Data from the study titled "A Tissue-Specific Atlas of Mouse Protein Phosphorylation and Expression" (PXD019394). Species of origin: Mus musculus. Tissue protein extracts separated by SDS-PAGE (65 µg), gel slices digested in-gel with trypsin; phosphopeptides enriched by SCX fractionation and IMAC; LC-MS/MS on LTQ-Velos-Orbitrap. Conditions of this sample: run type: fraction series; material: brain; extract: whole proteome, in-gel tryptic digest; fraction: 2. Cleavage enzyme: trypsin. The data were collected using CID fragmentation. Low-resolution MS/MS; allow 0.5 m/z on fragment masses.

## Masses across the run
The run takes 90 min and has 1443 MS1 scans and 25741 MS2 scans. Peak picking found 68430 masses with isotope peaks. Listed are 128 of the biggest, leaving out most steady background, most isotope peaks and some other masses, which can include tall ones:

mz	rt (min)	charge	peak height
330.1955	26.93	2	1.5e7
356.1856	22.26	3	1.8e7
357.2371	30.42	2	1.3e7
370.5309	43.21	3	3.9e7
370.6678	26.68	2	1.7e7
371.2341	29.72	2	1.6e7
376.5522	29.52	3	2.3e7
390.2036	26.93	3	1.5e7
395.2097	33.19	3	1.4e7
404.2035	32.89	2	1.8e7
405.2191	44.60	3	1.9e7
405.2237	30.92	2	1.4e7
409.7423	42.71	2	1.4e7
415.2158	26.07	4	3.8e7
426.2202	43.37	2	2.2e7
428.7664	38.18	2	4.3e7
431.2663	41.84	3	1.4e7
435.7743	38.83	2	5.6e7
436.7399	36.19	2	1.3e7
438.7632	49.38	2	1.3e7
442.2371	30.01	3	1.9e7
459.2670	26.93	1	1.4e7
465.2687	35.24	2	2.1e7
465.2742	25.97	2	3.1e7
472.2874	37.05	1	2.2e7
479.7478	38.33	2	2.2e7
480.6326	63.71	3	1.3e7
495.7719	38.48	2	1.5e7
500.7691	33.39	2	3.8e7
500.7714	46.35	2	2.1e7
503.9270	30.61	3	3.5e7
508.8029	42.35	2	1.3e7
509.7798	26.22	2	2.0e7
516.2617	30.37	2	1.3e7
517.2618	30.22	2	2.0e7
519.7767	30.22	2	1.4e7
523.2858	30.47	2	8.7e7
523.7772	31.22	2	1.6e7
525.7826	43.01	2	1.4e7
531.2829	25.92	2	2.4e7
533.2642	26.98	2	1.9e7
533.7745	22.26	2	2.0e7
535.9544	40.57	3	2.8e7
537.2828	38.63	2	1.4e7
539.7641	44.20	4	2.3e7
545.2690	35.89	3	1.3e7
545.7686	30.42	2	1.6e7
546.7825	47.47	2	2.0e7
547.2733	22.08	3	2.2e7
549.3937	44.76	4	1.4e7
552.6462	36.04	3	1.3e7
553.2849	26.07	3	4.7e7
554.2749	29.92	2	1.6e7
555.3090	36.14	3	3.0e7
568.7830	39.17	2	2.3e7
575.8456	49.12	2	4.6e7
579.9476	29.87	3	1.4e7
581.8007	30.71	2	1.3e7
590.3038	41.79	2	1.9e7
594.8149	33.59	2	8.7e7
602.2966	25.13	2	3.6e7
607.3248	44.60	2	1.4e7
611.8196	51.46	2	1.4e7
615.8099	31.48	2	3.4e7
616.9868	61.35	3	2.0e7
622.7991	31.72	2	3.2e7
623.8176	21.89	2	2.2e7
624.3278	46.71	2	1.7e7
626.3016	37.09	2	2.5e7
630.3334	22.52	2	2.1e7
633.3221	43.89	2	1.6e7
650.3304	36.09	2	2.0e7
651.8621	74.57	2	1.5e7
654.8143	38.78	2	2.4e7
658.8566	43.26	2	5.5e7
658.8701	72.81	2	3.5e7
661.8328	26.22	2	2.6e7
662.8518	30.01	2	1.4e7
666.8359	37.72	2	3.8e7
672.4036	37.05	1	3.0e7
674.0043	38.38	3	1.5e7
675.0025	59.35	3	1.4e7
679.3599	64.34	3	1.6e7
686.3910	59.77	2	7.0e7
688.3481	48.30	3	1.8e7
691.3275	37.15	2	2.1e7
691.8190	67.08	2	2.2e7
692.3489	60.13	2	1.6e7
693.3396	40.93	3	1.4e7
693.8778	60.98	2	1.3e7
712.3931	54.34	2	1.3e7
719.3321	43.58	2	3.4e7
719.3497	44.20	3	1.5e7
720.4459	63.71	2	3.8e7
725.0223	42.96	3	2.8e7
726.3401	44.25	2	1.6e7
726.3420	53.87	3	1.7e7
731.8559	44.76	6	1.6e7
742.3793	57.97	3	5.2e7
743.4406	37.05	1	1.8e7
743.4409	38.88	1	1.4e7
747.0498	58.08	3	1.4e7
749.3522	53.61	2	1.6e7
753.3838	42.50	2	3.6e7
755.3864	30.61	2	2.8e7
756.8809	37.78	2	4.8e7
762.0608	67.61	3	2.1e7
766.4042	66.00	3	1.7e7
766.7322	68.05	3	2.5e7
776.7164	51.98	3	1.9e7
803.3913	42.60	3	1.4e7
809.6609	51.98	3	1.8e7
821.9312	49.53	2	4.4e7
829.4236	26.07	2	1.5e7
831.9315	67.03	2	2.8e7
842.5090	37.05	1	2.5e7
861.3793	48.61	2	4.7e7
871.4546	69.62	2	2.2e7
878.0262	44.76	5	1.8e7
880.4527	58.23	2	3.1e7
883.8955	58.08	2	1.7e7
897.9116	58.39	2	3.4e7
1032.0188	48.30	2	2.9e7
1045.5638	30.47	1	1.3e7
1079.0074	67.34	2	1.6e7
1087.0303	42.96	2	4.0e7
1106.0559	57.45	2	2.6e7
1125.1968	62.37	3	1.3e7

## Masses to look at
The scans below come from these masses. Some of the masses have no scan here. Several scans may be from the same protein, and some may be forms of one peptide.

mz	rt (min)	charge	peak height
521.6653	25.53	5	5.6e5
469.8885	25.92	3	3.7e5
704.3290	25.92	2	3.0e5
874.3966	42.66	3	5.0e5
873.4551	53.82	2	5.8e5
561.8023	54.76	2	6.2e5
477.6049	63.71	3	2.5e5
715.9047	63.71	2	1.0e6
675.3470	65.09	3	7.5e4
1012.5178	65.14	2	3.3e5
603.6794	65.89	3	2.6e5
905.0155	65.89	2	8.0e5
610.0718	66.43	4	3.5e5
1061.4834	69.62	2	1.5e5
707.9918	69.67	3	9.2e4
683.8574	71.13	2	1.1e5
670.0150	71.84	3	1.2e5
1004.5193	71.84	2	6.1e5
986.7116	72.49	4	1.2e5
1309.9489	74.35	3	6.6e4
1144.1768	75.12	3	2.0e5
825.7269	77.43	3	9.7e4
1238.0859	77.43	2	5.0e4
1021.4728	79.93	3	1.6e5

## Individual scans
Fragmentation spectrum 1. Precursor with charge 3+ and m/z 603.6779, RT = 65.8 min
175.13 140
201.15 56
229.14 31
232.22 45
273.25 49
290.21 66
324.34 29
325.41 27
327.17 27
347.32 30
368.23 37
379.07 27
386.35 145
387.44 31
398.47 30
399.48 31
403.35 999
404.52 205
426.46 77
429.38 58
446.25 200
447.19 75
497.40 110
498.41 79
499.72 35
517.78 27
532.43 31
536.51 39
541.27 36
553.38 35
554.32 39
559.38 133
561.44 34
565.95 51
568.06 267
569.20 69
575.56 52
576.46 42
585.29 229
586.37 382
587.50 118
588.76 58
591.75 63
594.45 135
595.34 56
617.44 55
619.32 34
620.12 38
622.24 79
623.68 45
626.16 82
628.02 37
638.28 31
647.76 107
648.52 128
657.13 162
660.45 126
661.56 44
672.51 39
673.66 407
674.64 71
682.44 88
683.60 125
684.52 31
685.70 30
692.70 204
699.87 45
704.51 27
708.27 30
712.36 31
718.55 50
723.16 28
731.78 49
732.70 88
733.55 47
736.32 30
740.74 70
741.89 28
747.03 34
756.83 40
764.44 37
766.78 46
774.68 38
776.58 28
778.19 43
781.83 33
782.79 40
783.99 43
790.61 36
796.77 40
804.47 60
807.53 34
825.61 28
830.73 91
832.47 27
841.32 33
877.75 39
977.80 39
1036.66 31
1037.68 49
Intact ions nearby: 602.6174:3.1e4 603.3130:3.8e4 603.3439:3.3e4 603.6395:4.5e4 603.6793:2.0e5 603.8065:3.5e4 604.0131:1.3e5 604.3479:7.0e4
Call: LAAAVAGPGGLTGLTLVDGR
Match probability: 99%
Peak labels: 175.13 (y1); 232.22 (y2); 327.17 (b4); 347.32 (y3); 446.25 (y4); 447.19 (y4 isotope); 497.40 (b6); 554.32 (b7); 559.38 (y5); 626.16 (b15^2+); 657.13 (y14^2+); 660.45 (y6); 661.56 (y6 isotope); 673.66 (b16-H2O^2+); 682.44 (b16^2+); 683.60 (y15-H2O^2+); 692.70 (y15^2+); 830.73 (y8); 1036.66 (b13)

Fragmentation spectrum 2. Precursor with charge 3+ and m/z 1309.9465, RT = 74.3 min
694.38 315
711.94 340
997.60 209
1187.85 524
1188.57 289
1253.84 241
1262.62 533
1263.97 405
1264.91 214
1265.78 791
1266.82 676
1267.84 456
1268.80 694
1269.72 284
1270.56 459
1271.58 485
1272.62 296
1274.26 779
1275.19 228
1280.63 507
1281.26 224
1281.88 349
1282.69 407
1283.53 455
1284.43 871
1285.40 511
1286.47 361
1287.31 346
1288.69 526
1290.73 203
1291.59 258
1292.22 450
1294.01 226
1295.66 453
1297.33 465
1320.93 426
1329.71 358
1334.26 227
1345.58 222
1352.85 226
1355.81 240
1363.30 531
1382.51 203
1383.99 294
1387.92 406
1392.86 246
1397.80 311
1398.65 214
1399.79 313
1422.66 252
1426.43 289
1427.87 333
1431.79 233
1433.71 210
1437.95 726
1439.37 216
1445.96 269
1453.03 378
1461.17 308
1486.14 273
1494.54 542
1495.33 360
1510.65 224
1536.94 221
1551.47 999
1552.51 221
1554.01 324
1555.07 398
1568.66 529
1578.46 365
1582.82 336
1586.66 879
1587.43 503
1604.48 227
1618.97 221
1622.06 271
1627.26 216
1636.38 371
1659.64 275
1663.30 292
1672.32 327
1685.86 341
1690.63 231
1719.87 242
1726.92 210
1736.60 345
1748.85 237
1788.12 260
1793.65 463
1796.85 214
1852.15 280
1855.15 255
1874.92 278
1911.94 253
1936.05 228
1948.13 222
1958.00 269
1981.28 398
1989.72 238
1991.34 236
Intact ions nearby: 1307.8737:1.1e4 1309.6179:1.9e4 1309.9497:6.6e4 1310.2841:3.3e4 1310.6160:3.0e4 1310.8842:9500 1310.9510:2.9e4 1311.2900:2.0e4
Call: NDINEAVALLTN(deam)ERPGLDYGGYEPMDSGGPSPGPGGGPR
Match probability: 35%
Peak labels: 694.38 (y8); 1187.85 (y25^2+); 1253.84 (b23^2+); 1265.78 (y26^2+); 1387.92 (y28^2+); 1422.66 (y16); 1437.95 (y29^2+); 1494.54 (y30^2+); 1551.47 (y31^2+ or y17); 1586.66 (y32^2+); 1636.38 (y33^2+); 1736.60 (y35^2+); 1793.65 (y36^2+)

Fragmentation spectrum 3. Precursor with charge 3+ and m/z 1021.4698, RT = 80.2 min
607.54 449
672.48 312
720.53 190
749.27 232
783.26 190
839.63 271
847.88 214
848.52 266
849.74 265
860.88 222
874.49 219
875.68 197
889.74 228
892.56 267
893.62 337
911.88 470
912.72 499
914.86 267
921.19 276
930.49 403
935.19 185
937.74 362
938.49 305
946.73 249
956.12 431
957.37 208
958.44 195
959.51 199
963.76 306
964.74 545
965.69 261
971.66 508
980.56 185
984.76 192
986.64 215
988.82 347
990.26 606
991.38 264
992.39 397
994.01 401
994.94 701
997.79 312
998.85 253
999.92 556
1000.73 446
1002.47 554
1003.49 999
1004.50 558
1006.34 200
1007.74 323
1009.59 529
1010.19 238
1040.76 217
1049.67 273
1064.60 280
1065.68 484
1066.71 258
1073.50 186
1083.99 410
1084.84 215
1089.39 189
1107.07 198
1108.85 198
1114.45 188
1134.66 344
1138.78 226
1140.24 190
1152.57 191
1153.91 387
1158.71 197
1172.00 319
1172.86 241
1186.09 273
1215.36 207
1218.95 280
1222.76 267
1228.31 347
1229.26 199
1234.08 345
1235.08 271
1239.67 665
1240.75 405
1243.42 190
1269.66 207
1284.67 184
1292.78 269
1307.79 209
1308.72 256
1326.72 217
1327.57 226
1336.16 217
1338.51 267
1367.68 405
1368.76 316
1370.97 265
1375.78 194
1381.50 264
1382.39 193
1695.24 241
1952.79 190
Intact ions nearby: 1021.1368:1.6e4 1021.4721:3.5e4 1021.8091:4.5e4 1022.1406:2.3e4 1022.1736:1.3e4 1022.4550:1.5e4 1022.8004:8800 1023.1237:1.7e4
Call: GNEFFC(cam)YDLSHNPIQSSTDEITLAFR as its M+1 isotope
Match probability: 85%
Peak labels: 607.54 (y5); 720.53 (y6); 847.88 (b14^2+); 911.88 (b15^2+); 946.73 (b16-H2O^2+ or y8-H2O); 964.74 (y8); 965.69 (y8 isotope); 1002.47 (y25^3+); 1040.76 (b18-H2O^2+); 1049.67 (b18^2+); 1065.68 (y9); 1066.71 (y9 isotope); 1107.07 (b19^2+); 1152.57 (y10); 1222.76 (y11-NH3); 1228.31 (b21^2+); 1234.08 (y21^2+); 1239.67 (y11); 1240.75 (y11 isotope); 1269.66 (b22-H2O^2+); 1307.79 (y22^2+); 1367.68 (y12); 1368.76 (y12 isotope); 1370.97 (b24^2+); 1381.50 (y23^2+)

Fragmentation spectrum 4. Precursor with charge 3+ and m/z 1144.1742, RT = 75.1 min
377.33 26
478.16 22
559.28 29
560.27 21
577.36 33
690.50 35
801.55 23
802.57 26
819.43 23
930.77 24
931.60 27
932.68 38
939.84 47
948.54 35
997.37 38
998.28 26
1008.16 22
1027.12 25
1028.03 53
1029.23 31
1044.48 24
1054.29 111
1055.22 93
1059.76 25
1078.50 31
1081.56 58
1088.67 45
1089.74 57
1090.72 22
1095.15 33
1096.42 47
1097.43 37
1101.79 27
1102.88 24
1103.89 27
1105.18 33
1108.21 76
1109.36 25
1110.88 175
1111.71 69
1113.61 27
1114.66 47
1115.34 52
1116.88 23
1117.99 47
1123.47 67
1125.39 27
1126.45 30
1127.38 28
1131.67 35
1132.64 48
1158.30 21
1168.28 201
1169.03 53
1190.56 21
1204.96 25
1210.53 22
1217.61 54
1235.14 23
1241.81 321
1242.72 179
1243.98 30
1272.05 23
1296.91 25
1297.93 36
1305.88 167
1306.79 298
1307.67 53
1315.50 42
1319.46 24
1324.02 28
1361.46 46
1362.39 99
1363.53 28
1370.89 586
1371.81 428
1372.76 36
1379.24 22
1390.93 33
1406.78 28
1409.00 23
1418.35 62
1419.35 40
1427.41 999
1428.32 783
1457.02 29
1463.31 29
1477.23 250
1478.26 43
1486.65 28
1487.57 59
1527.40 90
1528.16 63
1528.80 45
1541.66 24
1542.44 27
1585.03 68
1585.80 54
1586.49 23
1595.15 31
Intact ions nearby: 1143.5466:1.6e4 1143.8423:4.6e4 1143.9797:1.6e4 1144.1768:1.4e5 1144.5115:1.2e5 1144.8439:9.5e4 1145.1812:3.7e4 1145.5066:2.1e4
Call: unassigned

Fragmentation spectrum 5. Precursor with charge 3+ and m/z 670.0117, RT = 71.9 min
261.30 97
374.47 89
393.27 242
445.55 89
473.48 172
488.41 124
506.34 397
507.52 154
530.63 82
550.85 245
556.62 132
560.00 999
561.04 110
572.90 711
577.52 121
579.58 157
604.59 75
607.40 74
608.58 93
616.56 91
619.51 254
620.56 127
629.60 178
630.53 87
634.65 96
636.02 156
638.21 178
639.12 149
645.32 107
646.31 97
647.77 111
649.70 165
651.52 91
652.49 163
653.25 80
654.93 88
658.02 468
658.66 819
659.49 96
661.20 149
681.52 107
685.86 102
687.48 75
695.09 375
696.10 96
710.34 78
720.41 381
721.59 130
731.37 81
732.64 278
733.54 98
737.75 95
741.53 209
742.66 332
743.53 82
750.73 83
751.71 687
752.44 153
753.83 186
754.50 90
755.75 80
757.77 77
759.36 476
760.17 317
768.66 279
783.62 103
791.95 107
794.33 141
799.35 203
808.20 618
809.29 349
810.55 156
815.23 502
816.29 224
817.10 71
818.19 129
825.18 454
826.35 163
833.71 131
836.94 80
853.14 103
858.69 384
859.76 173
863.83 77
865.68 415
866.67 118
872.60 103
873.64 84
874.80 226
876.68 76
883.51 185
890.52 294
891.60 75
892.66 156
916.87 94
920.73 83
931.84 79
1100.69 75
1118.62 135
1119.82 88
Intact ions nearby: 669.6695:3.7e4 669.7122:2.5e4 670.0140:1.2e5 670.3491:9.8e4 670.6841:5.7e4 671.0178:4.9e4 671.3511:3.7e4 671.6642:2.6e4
Call: FLLVGQTMPTSLDEDLTK
Match probability: 90%
Peak labels: 261.30 (b2); 473.48 (b4); 560.00 (y10^2+); 658.66 (b6); 659.49 (b6 isotope); 720.41 (y6); 721.59 (y6 isotope); 757.77 (b14-H2O^2+); 759.36 (b7); 768.66 (y14^2+); 818.19 (y15^2+); 874.80 (y16^2+); 890.52 (b8); 891.60 (b8 isotope); 931.84 (b17^2+); 1100.69 (y10-H2O); 1118.62 (y10)

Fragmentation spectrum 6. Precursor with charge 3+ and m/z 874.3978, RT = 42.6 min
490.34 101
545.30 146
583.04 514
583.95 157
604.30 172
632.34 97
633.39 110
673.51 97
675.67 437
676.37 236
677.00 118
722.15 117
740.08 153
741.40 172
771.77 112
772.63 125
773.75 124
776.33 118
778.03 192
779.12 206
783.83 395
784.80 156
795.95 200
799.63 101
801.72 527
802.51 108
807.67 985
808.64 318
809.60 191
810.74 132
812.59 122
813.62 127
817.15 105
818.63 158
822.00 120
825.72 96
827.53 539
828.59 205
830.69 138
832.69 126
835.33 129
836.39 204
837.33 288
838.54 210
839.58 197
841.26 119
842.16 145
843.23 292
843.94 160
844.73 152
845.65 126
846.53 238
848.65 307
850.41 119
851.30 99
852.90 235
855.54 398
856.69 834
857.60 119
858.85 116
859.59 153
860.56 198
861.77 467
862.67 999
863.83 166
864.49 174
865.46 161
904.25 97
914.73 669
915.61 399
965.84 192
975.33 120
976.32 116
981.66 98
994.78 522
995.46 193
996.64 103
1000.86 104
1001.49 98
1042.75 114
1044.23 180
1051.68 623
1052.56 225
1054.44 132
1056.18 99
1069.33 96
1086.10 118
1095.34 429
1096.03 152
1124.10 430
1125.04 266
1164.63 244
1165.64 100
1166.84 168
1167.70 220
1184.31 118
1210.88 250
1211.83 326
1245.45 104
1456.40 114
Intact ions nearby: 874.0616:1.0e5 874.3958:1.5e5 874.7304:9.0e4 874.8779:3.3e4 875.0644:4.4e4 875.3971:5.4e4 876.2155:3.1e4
Call: LSSSGSNC(cam)SSSSEGEPAALHAGIC(cam)VR as its M+1 isotope
Match probability: 85%
Alternatives: LSSSGSN(deam)C(cam)SSSSEGEPAALHAGIC(cam)VR (prob. 10%)
A deamidated peptide is hard to tell from a heavier isotope of the unmodified one.
Peak labels (best match): 583.04 (y11^2+); 604.30 (y5); 633.39 (b7); 675.67 (y13^2+ or y6); 776.33 (b8-NH3); 783.83 (y15^2+); 807.67 (y24^3+); 827.53 (y16^2+); 848.65 (b18^2+); 914.73 (y18^2+); 994.78 (y19^2+); 1051.68 (y20^2+); 1054.44 (b11); 1095.34 (y21^2+); 1164.63 (y11); 1165.64 (y11 isotope); 1210.88 (y24^2+); 1456.40 (b15)

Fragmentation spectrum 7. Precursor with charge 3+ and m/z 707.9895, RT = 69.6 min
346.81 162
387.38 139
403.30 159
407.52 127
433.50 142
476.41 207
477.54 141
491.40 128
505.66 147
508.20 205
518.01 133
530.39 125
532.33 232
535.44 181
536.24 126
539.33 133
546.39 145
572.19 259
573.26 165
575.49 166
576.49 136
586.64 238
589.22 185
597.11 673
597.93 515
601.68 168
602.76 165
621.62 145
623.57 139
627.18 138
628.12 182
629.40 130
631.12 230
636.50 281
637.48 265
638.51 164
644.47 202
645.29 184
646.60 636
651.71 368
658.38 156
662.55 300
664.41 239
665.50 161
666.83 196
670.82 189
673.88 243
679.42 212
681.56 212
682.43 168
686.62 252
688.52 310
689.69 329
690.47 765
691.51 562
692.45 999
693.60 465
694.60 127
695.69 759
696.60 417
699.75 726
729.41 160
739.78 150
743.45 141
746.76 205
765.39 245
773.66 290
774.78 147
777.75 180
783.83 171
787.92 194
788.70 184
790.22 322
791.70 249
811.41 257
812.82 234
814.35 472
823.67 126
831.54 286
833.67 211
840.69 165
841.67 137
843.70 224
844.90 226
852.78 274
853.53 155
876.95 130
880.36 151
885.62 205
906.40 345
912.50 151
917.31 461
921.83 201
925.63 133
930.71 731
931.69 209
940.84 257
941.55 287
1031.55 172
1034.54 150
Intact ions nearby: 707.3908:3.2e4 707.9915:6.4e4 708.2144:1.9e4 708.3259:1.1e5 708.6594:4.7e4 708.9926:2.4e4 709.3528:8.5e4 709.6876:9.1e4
Call: EIWEC(cam)LVTGQDVC(cam)ELDR
Match probability: 98%
Peak labels: 403.30 (y3); 518.01 (y8^2+); 532.33 (y4); 546.39 (y9^2+); 597.11 (y10^2+); 646.60 (y11^2+); 692.45 (y5); 693.60 (y5 isotope); 831.54 (b6); 906.40 (y7); 917.31 (b15^2+); 930.71 (b7); 931.69 (b7 isotope); 940.84 (y15^2+); 1031.55 (b8); 1034.54 (y8)

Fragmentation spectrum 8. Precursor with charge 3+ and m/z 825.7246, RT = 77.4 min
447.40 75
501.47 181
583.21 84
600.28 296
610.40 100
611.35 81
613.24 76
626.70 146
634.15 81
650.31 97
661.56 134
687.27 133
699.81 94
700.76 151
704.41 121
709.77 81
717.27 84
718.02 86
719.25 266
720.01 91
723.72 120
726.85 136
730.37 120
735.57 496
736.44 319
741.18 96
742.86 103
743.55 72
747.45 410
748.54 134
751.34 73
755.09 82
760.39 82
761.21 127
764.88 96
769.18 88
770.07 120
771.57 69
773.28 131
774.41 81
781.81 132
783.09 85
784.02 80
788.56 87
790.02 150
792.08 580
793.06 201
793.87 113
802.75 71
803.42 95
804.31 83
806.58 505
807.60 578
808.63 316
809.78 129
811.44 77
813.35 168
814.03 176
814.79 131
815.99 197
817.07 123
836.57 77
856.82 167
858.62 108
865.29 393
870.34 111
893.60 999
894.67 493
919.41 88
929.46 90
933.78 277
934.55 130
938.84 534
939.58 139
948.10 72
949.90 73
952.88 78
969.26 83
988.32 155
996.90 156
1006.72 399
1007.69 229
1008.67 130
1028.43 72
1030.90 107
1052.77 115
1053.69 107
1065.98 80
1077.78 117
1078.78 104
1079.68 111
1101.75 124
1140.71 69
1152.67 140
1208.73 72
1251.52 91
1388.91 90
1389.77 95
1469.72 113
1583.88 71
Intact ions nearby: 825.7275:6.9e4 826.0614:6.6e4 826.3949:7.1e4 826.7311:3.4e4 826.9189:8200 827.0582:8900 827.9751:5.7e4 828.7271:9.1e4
Call: NWAEVFGEGNM(ox)FAISPVSTFQK
Match probability: 99%
Peak labels: 447.40 (y8^2+); 501.47 (b4); 610.40 (y5); 613.24 (y11^2+); 735.57 (b13^2+); 743.55 (y13^2+); 747.45 (b6); 748.54 (b6 isotope); 783.09 (b14-H2O^2+); 788.56 (y7-H2O); 792.08 (b14^2+); 806.58 (y7); 836.57 (y15^2+); 865.29 (y16^2+); 893.60 (y8); 894.67 (y8 isotope); 933.78 (b17^2+); 938.84 (y17^2+); 988.32 (y18^2+); 1006.72 (y9); 1007.69 (y9 isotope); 1052.77 (y19^2+); 1077.78 (y10); 1469.72 (b13)

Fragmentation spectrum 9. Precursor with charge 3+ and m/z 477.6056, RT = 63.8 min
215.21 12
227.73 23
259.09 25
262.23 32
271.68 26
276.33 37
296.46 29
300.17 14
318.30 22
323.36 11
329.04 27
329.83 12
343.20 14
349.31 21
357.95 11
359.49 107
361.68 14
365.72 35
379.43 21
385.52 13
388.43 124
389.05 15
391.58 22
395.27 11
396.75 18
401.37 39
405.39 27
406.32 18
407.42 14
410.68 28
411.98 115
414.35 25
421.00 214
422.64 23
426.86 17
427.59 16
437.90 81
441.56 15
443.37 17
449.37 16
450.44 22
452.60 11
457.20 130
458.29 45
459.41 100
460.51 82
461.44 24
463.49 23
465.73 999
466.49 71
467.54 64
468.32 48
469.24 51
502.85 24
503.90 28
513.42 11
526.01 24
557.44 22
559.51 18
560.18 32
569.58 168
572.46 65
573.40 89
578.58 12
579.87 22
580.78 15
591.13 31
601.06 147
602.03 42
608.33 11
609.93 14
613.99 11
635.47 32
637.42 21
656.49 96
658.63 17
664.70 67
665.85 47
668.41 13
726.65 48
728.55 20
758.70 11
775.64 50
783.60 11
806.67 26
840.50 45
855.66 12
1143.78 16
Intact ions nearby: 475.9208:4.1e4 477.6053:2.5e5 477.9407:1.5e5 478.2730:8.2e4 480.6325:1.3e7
Call: FQPALVTTVDALR
Match probability: 90%
Peak labels: 276.33 (b2); 359.49 (y3); 388.43 (y7^2+); 421.00 (b8-H2O^2+); 437.90 (y8^2+); 557.44 (b5); 569.58 (y11-H2O^2+); 572.46 (b11^2+); 573.40 (y5); 656.49 (b6); 775.64 (y7)

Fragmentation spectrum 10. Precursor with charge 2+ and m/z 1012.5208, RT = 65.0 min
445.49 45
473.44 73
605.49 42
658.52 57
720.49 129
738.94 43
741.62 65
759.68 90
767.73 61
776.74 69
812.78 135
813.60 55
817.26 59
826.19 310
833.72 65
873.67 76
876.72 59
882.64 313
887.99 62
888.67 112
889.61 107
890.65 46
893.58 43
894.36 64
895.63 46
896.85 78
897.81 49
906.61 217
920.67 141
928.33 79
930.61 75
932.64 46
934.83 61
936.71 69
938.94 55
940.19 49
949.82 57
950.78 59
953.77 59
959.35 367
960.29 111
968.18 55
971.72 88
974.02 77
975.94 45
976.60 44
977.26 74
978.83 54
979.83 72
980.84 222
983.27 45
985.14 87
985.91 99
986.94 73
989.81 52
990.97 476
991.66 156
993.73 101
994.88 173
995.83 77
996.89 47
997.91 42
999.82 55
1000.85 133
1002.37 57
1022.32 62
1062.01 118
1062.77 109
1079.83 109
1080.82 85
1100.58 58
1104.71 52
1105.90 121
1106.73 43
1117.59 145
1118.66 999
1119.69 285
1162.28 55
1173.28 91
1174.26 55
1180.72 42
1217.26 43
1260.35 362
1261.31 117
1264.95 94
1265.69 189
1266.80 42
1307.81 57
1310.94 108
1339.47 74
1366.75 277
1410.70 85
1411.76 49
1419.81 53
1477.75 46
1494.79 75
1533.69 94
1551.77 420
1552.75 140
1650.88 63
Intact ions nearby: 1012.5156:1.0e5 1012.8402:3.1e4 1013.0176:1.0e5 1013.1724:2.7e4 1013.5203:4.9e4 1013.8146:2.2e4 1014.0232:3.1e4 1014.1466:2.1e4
Against scan 5, the neutral mass is about 16.01 Da heavier. Shared peaks include scan 5's b4, b6, b7, y6 and y10. Moved by the same mass, divided by the ion's charge: that scan's b8 to 906.61, y15^2+ to 826.19, y16^2+ to 882.64.
Call: FLLVGQTM(ox)PTSLDEDLTK
Match probability: 99%
Peak labels: 445.49 (a4); 473.44 (b4); 605.49 (y5); 658.52 (b6); 720.49 (y6); 741.62 (b7-H2O); 759.68 (b7); 826.19 (y15^2+); 882.64 (y16^2+); 888.67 (b8-H2O); 906.61 (b8); 920.67 (y8); 1100.58 (y10-H2O); 1104.71 (b10); 1118.66 (y10); 1119.69 (y10 isotope); 1265.69 (y11); 1266.80 (y11 isotope); 1366.75 (y12); 1419.81 (b13); 1477.75 (y13-NH3); 1494.79 (y13); 1551.77 (y14); 1552.75 (y14 isotope); 1650.88 (y15)

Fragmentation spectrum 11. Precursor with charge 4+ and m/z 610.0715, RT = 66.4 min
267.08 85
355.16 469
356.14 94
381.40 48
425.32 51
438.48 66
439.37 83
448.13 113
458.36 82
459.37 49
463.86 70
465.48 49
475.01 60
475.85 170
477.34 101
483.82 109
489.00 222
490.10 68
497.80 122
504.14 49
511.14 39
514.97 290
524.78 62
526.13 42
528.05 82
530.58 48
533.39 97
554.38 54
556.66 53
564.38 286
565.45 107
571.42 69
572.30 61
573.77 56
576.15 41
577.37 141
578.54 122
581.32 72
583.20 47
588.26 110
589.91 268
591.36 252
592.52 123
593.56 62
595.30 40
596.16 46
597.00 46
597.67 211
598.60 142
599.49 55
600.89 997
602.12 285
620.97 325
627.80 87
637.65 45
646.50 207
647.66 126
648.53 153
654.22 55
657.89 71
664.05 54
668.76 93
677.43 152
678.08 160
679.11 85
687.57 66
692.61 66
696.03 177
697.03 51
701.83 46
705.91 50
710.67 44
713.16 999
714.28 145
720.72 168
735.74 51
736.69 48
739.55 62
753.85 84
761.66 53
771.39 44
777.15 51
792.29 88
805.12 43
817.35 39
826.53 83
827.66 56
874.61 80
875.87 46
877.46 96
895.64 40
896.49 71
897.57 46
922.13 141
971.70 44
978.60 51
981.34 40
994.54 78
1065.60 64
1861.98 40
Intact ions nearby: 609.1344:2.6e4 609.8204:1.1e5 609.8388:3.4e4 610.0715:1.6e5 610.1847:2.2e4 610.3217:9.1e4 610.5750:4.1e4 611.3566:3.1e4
Call: EFGNLHNTVALLVLHSDVSSQR as its M+1 isotope
Match probability: 90%
Peak labels: 448.13 (b4); 458.36 (y8^2+); 475.85 (y13^3+); 477.34 (y4); 514.97 (y9^2+); 533.39 (b10-H2O^2+ or a5); 564.38 (y10^2+); 576.15 (y5); 589.91 (b11-H2O^2+); 620.97 (y11^2+); 646.50 (b12-H2O^2+); 677.43 (y12^2+); 696.03 (b13-H2O^2+ or y19-H2O^3+); 713.16 (y13^2+); 720.72 (y20^3+); 761.66 (b14^2+); 896.49 (b8-NH3); 897.57 (b8-NH3 isotope); 922.13 (b17-H2O^2+); 994.54 (b9-H2O); 1065.60 (b10-H2O)

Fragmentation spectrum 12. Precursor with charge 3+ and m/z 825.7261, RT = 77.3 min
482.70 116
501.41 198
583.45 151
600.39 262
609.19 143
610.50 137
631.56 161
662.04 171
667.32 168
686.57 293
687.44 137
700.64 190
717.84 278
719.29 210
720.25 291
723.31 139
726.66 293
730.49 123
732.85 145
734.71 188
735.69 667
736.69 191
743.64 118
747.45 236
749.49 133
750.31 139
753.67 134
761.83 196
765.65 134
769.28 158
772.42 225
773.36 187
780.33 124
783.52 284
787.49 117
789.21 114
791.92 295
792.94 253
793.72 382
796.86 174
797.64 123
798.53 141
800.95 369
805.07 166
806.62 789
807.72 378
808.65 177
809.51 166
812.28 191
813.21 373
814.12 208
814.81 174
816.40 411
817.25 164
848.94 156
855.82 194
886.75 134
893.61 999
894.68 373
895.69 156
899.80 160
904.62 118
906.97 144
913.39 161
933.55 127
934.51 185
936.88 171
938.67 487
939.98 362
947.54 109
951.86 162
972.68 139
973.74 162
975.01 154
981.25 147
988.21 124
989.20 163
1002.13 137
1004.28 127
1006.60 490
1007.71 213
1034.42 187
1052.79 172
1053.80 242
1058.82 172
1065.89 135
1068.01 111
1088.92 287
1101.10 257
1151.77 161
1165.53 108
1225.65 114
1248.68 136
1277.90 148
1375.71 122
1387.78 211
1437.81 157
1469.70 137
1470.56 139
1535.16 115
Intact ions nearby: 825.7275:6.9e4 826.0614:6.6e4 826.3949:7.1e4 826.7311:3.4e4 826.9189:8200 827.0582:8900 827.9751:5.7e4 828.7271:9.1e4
The same precursor as scan 8 and at about the same time. Recurring here: that scan's y5, y7, y8, y9, y13^2+, y17^2+, y18^2+ and y19^2+.
Call: NWAEVFGEGNM(ox)FAISPVSTFQK
Match probability: 99%
Peak labels: 600.39 (b5); 610.50 (y5); 686.57 (y12^2+); 735.69 (b13^2+); 743.64 (y13^2+); 747.45 (b6); 791.92 (b14^2+); 806.62 (y7); 807.72 (y7 isotope); 893.61 (y8); 894.68 (y8 isotope); 933.55 (b8 or b17^2+); 938.67 (y17^2+); 988.21 (y18^2+); 1006.60 (y9); 1007.71 (y9 isotope); 1052.79 (y19^2+); 1101.10 (b20^2+); 1469.70 (b13); 1470.56 (b13 isotope)

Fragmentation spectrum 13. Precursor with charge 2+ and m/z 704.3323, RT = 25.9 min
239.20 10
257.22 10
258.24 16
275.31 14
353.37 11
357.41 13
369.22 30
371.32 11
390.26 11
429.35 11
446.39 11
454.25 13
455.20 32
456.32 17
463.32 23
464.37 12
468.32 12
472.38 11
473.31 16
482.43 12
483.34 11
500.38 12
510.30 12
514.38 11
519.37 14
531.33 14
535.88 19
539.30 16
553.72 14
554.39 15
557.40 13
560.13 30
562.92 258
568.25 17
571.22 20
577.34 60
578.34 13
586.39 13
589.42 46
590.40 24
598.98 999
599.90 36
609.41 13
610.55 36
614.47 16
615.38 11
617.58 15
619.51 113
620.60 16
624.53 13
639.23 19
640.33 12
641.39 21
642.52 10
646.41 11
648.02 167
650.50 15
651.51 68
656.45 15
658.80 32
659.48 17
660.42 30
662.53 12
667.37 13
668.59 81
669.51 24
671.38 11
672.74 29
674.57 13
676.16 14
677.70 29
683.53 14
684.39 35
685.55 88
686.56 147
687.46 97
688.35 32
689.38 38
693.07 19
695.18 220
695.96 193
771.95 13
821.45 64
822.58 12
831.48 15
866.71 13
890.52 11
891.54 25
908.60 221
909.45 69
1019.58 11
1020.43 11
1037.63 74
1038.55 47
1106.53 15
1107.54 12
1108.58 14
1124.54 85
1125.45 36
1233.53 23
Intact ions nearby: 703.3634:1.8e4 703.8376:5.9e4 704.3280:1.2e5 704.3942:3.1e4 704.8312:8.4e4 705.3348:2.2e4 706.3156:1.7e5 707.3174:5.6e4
Call: LGLSESDENC(cam)KR
Match probability: 99%
Peak labels: 463.32 (y3); 562.92 (y9^2+); 577.34 (y4); 578.34 (y4 isotope); 619.51 (y10^2+); 648.02 (y11^2+); 684.39 (b7-H2O); 689.38 (y5-NH3); 695.18 (precursor-H2O^2+); 821.45 (y6); 822.58 (y6 isotope); 891.54 (y7-NH3); 908.60 (y7); 909.45 (y7 isotope); 1037.63 (y8); 1038.55 (y8 isotope); 1124.54 (y9); 1125.45 (y9 isotope); 1233.53 (b11)

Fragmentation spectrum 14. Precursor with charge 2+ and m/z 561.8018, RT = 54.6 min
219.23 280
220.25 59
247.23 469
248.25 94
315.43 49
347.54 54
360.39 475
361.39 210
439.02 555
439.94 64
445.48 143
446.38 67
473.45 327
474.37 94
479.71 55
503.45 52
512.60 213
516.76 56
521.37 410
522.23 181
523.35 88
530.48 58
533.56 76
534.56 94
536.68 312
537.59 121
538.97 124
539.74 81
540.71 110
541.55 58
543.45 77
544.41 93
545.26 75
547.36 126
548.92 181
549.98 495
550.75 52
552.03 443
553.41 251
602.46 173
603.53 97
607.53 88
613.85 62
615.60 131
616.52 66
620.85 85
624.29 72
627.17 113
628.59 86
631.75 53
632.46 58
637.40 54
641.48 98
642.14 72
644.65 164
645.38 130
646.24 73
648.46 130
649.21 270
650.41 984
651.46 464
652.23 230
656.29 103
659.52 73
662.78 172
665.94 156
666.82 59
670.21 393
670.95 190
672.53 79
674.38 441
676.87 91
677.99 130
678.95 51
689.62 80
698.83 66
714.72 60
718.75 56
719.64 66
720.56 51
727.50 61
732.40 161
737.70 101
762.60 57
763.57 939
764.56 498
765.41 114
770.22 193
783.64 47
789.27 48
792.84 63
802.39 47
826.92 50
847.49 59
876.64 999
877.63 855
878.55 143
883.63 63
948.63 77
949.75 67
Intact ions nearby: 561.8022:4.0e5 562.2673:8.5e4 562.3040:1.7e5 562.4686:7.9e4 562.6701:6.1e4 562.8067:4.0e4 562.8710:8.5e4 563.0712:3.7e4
Call: VFLLEC(cam)SVR
Match probability: 99%
Peak labels: 219.23 (a2); 247.23 (b2); 360.39 (b3); 361.39 (y3); 439.02 (y7^2+); 445.48 (a4); 473.45 (b4); 474.37 (b4 isotope); 512.60 (y8^2+); 521.37 (y4); 522.23 (y4 isotope); 602.46 (b5); 632.46 (y5-H2O); 650.41 (y5); 651.46 (y5 isotope); 762.60 (b6); 763.57 (y6); 764.56 (y6 isotope); 876.64 (y7); 948.63 (b8)

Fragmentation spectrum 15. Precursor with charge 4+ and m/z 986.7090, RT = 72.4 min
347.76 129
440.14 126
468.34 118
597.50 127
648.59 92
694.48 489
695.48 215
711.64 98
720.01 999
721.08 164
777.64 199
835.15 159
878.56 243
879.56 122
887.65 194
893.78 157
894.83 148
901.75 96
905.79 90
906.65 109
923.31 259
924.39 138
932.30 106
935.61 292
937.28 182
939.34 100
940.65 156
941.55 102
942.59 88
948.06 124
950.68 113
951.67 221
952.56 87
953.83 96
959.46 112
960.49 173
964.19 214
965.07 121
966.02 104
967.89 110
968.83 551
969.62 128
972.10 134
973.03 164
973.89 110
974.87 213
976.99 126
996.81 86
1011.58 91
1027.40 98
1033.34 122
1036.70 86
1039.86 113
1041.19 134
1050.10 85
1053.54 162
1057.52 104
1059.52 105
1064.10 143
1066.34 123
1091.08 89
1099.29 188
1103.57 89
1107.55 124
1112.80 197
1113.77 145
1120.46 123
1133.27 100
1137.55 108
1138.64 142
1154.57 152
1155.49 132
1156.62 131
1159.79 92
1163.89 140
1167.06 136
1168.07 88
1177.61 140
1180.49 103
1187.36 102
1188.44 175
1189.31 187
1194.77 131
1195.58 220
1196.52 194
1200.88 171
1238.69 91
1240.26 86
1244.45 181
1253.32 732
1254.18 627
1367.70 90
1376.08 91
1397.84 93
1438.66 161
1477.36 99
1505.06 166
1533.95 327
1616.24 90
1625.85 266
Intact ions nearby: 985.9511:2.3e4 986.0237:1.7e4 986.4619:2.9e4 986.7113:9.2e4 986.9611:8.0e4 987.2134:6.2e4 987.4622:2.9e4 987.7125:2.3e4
Call: NDINEAVALLTNER(cit)PGLDYGGYEPM(ox)DSGGPSPGPGGGPR
Match probability: 75%
Alternatives: NDIN(deam)EAVALLTNERPGLDYGGYEPM(ox)DSGGPSPGPGGGPR (prob. 5%)
The fragments leave the site open.
Peak labels (best match): 597.50 (y7); 694.48 (y8); 695.48 (y8 isotope); 720.01 (y16^2+); 878.56 (y10); 879.56 (y10 isotope); 923.31 (y20^2+); 935.61 (y11); 940.65 (b9); 941.55 (b9 isotope); 968.83 (b18^2+); 1107.55 (b21^2+); 1154.57 (b11); 1155.49 (b11 isotope); 1177.61 (y14-NH3); 1189.31 (b22^2+); 1194.77 (y14); 1253.32 (b23^2+); 1397.84 (b13); 1438.66 (y16); 1533.95 (b29^2+); 1625.85 (b31^2+)

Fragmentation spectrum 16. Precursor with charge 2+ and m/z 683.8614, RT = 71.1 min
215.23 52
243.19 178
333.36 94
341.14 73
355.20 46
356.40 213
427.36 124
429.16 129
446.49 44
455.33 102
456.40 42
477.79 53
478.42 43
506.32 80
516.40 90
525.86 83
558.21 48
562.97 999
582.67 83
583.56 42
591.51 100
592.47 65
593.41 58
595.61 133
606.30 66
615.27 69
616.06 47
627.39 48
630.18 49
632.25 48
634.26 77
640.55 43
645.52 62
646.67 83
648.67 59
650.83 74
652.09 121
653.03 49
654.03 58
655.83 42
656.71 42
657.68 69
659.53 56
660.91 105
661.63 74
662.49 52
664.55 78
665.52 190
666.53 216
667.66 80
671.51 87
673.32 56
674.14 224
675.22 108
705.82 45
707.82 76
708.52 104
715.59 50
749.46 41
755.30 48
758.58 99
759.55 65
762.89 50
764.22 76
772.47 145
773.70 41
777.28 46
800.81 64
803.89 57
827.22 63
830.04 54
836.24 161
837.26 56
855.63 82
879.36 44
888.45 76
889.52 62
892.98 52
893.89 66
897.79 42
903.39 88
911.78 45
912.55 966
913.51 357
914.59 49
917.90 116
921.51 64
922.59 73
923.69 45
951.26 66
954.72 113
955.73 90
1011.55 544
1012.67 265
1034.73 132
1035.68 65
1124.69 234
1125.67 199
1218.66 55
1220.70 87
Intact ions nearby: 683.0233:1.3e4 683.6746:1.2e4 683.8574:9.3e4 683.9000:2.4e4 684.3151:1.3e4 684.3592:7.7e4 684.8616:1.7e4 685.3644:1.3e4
Call: LELVGM(ox)DFIWK
Match probability: 90%
Peak labels: 215.23 (a2); 243.19 (b2); 333.36 (y2); 356.40 (b3); 427.36 (a4); 446.49 (y3); 455.33 (b4); 456.40 (b4 isotope); 506.32 (y8^2+); 562.97 (y9^2+); 593.41 (y4); 627.39 (y10^2+); 659.53 (b6); 708.52 (y5); 855.63 (y6); 912.55 (y7); 913.51 (y7 isotope); 921.51 (b8); 1011.55 (y8); 1012.67 (y8 isotope); 1034.73 (b9); 1035.68 (b9 isotope); 1124.69 (y9); 1125.67 (y9 isotope); 1220.70 (b10)

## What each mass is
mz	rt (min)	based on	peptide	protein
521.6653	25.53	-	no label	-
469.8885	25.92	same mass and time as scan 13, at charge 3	LGLSESDENC(cam)KR	Usp24
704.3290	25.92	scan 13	LGLSESDENC(cam)KR	Usp24
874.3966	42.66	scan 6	LSSSGSNC(cam)SSSSEGEPAALHAGIC(cam)VR as its M+1 isotope	Usp24
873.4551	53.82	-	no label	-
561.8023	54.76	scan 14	VFLLEC(cam)SVR	Usp24
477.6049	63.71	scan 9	FQPALVTTVDALR	Usp24
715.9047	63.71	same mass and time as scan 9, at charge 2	FQPALVTTVDALR	Usp24
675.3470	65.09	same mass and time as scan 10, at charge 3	FLLVGQTM(ox)PTSLDEDLTK	Usp24
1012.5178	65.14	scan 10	FLLVGQTM(ox)PTSLDEDLTK	Usp24
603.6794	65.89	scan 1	LAAAVAGPGGLTGLTLVDGR	Usp24
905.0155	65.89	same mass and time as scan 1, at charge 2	LAAAVAGPGGLTGLTLVDGR	Usp24
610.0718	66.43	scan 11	EFGNLHNTVALLVLHSDVSSQR as its M+1 isotope	Usp24
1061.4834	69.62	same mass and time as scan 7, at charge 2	EIWEC(cam)LVTGQDVC(cam)ELDR	Usp24
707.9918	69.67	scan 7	EIWEC(cam)LVTGQDVC(cam)ELDR	Usp24
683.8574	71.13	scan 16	LELVGM(ox)DFIWK	Usp24
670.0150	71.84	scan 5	FLLVGQTMPTSLDEDLTK	Usp24
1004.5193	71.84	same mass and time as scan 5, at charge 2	FLLVGQTMPTSLDEDLTK	Usp24
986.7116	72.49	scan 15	NDINEAVALLTNER(cit)PGLDYGGYEPM(ox)DSGGPSPGPGGGPR (uncertain)	Usp24, if the peptide is right
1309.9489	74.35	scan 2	NDINEAVALLTN(deam)ERPGLDYGGYEPMDSGGPSPGPGGGPR (only a guess)	Usp24, if the peptide is right
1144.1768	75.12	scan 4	no label	-
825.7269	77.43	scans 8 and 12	NWAEVFGEGNM(ox)FAISPVSTFQK	Usp24
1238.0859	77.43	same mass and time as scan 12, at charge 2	NWAEVFGEGNM(ox)FAISPVSTFQK	Usp24
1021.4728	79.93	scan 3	GNEFFC(cam)YDLSHNPIQSSTDEITLAFR as its M+1 isotope	Nrxn2

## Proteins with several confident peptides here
- Scans 1, 5, 6, 7, 8, 9, 10, 11, 12, 13, 14 and 16: 10 peptides of Ubiquitin carboxyl-terminal hydrolase 24 (Usp24, B1AY13). These scans cover residues 160-171, 251-272, 372-384, 679-698, 730-746, 815-825, 1242-1259, 1367-1392, 2221-2229 and 2333-2354 of its 2617 residues. Scans 2 and 15 may belong here too.